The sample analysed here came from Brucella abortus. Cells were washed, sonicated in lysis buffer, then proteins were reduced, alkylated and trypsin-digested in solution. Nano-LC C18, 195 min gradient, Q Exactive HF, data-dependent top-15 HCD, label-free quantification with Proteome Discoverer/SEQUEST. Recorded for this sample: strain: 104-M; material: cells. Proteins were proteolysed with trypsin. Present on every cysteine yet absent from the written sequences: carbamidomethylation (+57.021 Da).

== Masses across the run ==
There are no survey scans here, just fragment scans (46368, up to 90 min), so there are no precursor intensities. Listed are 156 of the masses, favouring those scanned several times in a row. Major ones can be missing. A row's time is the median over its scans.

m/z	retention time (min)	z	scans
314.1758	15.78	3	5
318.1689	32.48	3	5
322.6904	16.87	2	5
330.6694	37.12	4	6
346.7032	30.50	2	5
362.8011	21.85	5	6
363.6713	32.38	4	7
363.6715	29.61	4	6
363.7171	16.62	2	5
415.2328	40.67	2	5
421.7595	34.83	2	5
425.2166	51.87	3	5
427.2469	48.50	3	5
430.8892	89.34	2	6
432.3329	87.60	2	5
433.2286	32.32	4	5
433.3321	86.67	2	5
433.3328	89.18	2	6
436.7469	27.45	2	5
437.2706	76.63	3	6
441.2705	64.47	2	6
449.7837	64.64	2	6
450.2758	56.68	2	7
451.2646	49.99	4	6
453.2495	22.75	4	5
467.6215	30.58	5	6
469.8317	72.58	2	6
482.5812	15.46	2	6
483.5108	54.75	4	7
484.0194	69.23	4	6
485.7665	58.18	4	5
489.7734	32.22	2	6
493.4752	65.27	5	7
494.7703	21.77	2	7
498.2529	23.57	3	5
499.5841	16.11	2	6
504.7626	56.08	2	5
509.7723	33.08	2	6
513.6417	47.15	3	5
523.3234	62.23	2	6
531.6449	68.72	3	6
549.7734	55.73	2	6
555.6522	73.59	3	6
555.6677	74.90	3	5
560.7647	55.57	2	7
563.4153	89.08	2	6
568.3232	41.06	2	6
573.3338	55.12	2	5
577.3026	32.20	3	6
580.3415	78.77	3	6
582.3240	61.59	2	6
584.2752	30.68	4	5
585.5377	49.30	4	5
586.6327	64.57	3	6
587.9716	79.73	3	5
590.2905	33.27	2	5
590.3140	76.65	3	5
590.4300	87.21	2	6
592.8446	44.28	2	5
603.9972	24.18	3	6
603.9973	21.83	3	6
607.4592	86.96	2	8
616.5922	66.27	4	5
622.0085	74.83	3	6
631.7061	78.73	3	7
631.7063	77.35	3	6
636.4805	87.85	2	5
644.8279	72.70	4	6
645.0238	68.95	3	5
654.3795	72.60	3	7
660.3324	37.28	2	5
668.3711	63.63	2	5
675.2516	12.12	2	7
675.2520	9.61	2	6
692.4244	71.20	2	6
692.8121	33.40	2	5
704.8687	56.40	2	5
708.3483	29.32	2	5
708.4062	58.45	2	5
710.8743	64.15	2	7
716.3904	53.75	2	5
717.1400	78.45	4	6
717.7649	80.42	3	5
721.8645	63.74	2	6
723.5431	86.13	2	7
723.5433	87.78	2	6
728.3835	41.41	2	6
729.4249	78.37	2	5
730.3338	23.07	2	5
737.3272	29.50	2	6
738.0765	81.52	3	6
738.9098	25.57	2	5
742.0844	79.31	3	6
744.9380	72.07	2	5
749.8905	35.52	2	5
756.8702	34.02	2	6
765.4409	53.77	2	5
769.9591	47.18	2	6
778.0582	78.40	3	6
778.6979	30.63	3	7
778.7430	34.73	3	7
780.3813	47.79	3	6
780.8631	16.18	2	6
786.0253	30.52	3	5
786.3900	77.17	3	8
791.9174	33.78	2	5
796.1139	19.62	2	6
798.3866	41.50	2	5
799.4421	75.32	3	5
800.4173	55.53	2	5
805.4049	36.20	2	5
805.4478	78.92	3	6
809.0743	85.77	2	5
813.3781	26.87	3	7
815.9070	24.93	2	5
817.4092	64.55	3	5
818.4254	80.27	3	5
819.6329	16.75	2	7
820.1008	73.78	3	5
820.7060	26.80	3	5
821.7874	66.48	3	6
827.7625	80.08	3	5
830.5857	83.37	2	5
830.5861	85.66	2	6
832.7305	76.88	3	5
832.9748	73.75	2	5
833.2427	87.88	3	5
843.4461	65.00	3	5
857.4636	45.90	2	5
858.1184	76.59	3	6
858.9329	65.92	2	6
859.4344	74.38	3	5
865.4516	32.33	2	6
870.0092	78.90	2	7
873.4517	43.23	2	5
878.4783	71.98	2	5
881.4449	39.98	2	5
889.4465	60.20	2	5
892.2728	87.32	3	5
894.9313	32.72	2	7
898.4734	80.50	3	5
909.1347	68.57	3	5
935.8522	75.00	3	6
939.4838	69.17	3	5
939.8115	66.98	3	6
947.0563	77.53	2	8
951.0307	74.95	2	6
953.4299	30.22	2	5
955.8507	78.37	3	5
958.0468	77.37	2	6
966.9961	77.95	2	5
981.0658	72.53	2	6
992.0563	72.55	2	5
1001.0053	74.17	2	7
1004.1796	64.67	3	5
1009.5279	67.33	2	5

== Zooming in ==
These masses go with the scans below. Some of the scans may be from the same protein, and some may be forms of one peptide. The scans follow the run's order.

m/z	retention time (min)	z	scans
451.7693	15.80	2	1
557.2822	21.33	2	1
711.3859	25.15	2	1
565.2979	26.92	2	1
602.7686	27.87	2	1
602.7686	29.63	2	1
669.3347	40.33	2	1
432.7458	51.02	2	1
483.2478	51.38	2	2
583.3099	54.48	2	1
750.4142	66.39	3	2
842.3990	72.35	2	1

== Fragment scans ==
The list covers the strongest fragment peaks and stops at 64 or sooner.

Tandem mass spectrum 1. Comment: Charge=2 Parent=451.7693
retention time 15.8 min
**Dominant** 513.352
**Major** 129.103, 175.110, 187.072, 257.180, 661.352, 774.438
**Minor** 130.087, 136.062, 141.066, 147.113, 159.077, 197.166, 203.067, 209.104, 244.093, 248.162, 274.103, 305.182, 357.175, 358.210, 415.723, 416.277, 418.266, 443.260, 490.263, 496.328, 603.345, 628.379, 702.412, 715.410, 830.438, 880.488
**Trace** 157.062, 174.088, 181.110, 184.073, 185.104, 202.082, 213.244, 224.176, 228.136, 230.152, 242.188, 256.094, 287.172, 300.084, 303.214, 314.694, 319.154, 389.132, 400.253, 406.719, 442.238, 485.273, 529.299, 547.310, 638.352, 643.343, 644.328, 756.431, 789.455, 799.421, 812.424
Explained peaks:
129.103	y1-H2O
774.438	y7
661.352	y6
147.113	y1
418.266	y4
305.182	y3
443.260	parent-NH3++
130.087	y1-NH3
357.175	internal LNE
248.162	y2
756.431	b7
547.310	y5
643.343	y6-H2O
529.299	y5-H2O
485.273	b4
638.352	b6-NH3
224.176	b2-H2O
242.188	b2
287.172	y3-H2O
230.152	y2-H2O
644.328	y6-NH3
400.253	y4-H2O
Possible sequences: {"KLNELGTK": "near certain, 99%"}
Protein: Leu/Ile/Val-binding protein homolog 2 (BruAb1_1765, Q57BA1) (or a close relative)
Likely interfering peptide: ADSDPLKR/2 at m/z 451.24, with b2 187.072, b3 274.103, y2 303.214, b4 389.132, y4 513.352, y5 628.379, y6 715.410, y7 830.438

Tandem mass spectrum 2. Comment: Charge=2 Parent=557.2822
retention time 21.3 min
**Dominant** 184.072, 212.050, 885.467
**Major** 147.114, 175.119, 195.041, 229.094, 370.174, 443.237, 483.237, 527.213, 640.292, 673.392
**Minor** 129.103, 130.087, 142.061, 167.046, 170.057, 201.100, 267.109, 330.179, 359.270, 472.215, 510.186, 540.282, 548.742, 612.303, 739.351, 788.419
Explained peaks:
885.467	y8
443.237	y8++
640.292	internal PDNAEL
673.392	y6
147.114	y1
527.213	internal PDNAE
229.094	b2
788.419	y7
129.103	y1-H2O
201.100	a2
359.270	y3
130.087	y1-NH3
Possible sequences: {"NNPDNAELVK": "near certain, 99%"}
Protein: Leu/Ile/Val-binding protein homolog 2 (BruAb1_1765, Q57BA1)

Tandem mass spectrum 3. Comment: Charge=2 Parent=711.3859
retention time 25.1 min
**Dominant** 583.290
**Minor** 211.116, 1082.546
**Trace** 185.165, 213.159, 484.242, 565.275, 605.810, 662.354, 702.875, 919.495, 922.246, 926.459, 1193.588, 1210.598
Explained peaks: no ion series assigned
Possible sequences: no peptide assigned

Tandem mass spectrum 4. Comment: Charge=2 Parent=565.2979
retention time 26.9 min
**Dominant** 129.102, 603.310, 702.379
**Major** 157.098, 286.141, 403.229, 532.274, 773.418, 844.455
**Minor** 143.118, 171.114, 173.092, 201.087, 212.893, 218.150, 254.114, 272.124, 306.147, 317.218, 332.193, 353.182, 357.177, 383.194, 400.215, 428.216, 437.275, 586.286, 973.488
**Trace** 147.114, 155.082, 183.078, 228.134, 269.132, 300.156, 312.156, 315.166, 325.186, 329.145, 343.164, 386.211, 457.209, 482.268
Explained peaks:
129.102	a2
603.310	y6
702.379	y7
157.098	b2
773.418	y8
844.455	y9
403.229	y4
286.141	b3
532.274	y5
973.488	y10
332.193	y3
272.124	internal EAA
201.087	internal EA
357.177	b4
428.216	b5
171.114	internal AV
173.092	internal EA-CO
254.114	internal EAA-H2O
586.286	y6-NH3
218.150	y2
143.118	internal AV-CO
315.166	y3-NH3
183.078	internal EA-H2O
147.114	y1
300.156	internal VEA
Possible sequences: {"GVEAAVAEANAK": "near certain, 99%"}
Protein: Leu/Ile/Val-binding protein homolog 2 (BruAb1_1765, Q57BA1)

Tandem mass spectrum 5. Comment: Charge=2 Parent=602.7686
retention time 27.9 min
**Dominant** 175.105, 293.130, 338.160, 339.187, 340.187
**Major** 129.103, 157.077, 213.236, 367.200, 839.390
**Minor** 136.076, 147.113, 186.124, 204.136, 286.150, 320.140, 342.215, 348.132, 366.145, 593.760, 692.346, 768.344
Explained peaks:
839.390	y7
129.103	y1-H2O
204.136	y2
136.076	immonium Y
366.145	b3
593.760	parent-H2O++
186.124	y2-H2O
147.113	y1
348.132	b3-H2O
Possible sequences: {"YMADNYKDGK": "toss-up, 40%"}
Protein: Leu/Ile/Val-binding protein homolog 2 (BruAb1_1765, Q57BA1), if the peptide is right

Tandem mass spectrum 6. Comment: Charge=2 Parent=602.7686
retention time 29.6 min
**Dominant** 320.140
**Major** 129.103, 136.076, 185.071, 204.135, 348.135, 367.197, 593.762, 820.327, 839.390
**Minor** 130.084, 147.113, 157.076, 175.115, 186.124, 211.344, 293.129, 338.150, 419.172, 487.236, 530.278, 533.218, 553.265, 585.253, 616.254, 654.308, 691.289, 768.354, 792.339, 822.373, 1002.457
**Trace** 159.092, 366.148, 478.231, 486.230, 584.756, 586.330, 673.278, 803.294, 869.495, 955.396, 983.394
Explained peaks:
839.390	y7
136.076	immonium Y
593.762	parent-H2O++
204.135	y2
129.103	y1-H2O
348.135	b3-H2O
147.113	y1
338.150	a3
186.124	y2-H2O
822.373	y7-NH3
983.394	b8-H2O
366.148	b3
Possible sequences: {"YMADNYKDGK": "long shot, 30%"}
Protein: Leu/Ile/Val-binding protein homolog 2 (BruAb1_1765, Q57BA1), if the peptide is right

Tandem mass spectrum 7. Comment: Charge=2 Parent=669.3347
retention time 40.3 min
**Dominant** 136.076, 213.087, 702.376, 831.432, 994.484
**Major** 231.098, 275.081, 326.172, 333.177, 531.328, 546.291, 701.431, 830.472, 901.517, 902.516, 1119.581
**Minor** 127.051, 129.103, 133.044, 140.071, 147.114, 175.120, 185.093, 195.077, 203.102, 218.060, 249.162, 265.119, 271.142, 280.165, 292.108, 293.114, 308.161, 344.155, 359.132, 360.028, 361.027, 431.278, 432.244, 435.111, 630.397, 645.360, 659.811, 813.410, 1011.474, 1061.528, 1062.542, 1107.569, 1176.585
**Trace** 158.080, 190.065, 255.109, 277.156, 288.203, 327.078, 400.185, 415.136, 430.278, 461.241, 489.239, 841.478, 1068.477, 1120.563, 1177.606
Explained peaks:
831.432	y8
702.376	y7
136.076	immonium Y
994.484	y9
213.087	b2-H2O
326.172	b3-H2O
333.177	y3
546.291	y5
231.098	b2
293.114	internal YE
813.410	y8-H2O
249.162	internal LY-CO
203.102	a2
432.244	y4
1107.569	y10
645.360	y6
265.119	internal YE-CO
129.103	y1-H2O
271.142	internal GVN
147.114	y1
277.156	internal LY
489.239	b4-H2O
400.185	internal EGVN
Possible sequences: {"ETLYEGVNVGEK": "near certain, 99%"}
Protein: Leu/Ile/Val-binding protein homolog 2 (BruAb1_1765, Q57BA1) (or a close relative)
Likely interfering peptide: CGGCAEAVTAALR/2 at m/z 668.31, with y1 175.120, b2 218.060, b3 275.081, y2 288.203, y4 430.278, b4 435.111, y5 531.328, y6 630.397, y7 701.431, y8 830.472, y9 901.517

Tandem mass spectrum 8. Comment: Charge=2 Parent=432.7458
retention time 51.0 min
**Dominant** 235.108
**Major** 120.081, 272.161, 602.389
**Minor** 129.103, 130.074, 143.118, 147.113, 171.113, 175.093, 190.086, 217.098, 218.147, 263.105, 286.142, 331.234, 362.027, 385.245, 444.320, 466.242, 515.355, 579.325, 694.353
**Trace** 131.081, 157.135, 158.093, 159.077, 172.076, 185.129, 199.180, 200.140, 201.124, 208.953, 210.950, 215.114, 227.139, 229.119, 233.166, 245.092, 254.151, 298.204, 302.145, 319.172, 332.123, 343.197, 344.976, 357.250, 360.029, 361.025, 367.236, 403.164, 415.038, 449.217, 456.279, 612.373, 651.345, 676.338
Explained peaks:
235.108	a2
602.389	y6
120.081	immonium F
272.161	internal SAL
331.234	y3
515.355	y5
147.113	y1
385.245	internal SALI
129.103	y1-H2O
444.320	y4
263.105	b2
201.124	y2-NH3
200.140	y2-H2O
159.077	internal SA
332.123	b3-H2O
185.129	internal AL
245.092	b2-H2O
131.081	internal SA-CO
254.151	internal SAL-H2O
157.135	internal AL-CO
403.164	b4-H2O
Possible sequences: {"DFSALIAK": "near certain, 99%"}
Protein: Leu/Ile/Val-binding protein homolog 2 (BruAb1_1765, Q57BA1) (or a close relative)

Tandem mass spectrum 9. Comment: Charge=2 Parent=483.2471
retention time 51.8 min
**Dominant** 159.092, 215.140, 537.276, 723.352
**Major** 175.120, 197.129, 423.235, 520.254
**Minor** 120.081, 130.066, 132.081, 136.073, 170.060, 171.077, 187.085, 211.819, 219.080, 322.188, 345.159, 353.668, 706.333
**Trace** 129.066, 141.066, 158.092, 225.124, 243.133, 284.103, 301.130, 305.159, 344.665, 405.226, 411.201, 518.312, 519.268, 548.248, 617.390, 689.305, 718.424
Explained peaks:
159.092	immonium W
723.352	y5
537.276	y4
215.140	a2
175.120	y1
423.235	y3
520.254	y4-NH3
322.188	y2
353.668	y5-NH3++
706.333	y5-NH3
120.081	immonium F
301.130	internal WN
305.159	y2-NH3
225.124	b2-H2O
243.133	b2
519.268	y4-H2O
405.226	y3-H2O
411.201	b3-H2O
158.092	y1-NH3
Possible sequences: {"ELWNTFR": "near certain, 99%"}
Protein: Leu/Ile/Val-binding protein homolog 2 (BruAb1_1765, Q57BA1)

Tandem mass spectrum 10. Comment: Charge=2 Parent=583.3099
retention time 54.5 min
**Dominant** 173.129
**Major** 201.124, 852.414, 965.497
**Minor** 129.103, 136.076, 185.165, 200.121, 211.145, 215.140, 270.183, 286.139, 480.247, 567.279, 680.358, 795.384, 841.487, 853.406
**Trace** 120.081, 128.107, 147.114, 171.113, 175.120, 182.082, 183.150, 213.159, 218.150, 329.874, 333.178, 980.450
Explained peaks:
173.129	a2
965.497	y9
852.414	y8
201.124	b2
567.279	y5
185.165	internal VL-CO
680.358	y6
270.183	internal VLG
795.384	y7
129.103	y1-H2O
480.247	y4
286.139	internal LGD
120.081	immonium F
333.178	y3
147.114	y1
218.150	y2
171.113	internal LG
213.159	internal VL
Possible sequences: {"TVLGDISFDAK": "near certain, 99%"}
Protein: Leu/Ile/Val-binding protein homolog 2 (BruAb1_1765, Q57BA1)

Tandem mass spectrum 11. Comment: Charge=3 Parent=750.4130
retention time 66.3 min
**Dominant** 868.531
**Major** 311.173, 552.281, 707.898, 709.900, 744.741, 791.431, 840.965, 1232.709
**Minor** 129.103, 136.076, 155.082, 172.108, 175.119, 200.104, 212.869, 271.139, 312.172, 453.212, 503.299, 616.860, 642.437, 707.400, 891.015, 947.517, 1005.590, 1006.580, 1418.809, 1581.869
Explained peaks:
868.531	y8
840.965	y15++
791.431	y14++
709.900	y13++
1232.709	y12
552.281	b6-NH3
744.741	parent-NH3+++
1005.590	y9
136.076	immonium Y
616.860	y12++
1418.809	y13
1581.869	y14
642.437	y6
172.108	a2
175.119	y1
947.517	y17++
453.212	b5-NH3
271.139	internal GVN
200.104	b2
503.299	y9++
Possible sequences: {"QAGVNVVYWGGLHPEAGLIIR": "near certain, 99%"}
Protein: Leu/Ile/Val-binding protein homolog 2 (BruAb1_1765, Q57BA1)

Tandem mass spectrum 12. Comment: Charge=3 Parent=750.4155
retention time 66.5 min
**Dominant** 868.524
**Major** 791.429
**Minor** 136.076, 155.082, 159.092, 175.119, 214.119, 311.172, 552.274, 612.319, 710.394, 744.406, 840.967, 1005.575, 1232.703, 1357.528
Same precursor as scan 11 and at about the same time. Shared peaks include that scan's y1, y8, y9, y12, y14++ and y15++.
Explained peaks:
868.524	y8
791.429	y14++
1232.703	y12
136.076	immonium Y
1005.575	y9
840.967	y15++
744.406	parent-H2O+++
175.119	y1
159.092	immonium W
552.274	b6-NH3
214.119	internal VN
Possible sequences: {"QAGVNVVYWGGLHPEAGLIIR": "very likely, 90%"}
Protein: Leu/Ile/Val-binding protein homolog 2 (BruAb1_1765, Q57BA1)

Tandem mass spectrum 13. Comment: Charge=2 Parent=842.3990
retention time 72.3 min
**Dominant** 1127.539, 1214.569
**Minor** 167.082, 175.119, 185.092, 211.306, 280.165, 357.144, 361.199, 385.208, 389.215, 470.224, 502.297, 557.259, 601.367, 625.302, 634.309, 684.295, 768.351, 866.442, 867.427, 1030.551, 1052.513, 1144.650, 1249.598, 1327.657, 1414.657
Explained peaks:
1127.539	y8
1214.569	y9
185.092	internal PS
361.199	y2
167.082	internal PS-H2O
175.119	y1
557.259	b6
385.208	internal PSLS
768.351	y5
1327.657	y10
470.224	b5
357.144	b4
867.427	y6
Possible sequences: {"GDPSLSPYVMFEWR": "near certain, 99%"}
Protein: Leu/Ile/Val-binding protein homolog 2 (BruAb1_1765, Q57BA1)

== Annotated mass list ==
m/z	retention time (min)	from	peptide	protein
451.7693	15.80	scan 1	KLNELGTK	BruAb1_1765 (or a close relative)
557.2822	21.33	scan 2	NNPDNAELVK	BruAb1_1765
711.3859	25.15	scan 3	unlabelled	-
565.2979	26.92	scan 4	GVEAAVAEANAK	BruAb1_1765
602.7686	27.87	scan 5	YMADNYKDGK (only a guess)	BruAb1_1765, if the peptide is right
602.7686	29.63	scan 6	YMADNYKDGK (only a guess)	BruAb1_1765, if the peptide is right
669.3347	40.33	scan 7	ETLYEGVNVGEK	BruAb1_1765 (or a close relative)
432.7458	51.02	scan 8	DFSALIAK	BruAb1_1765 (or a close relative)
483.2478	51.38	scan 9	ELWNTFR	BruAb1_1765
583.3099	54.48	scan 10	TVLGDISFDAK	BruAb1_1765
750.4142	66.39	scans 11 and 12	QAGVNVVYWGGLHPEAGLIIR	BruAb1_1765
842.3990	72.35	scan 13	GDPSLSPYVMFEWR	BruAb1_1765

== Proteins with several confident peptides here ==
- Scans 1, 2, 4, 7, 8, 9, 10, 11, 12 and 13: 9 peptides of Leu/Ile/Val-binding protein homolog 2 (BruAb1_1765, Q57BA1). These scans cover residues 47-58, 132-138, 183-210, 213-233, 276-285 and 335-359 of its 371 residues. 3 of the peptides could also come from a close relative. Scans 5 and 6 may belong here too.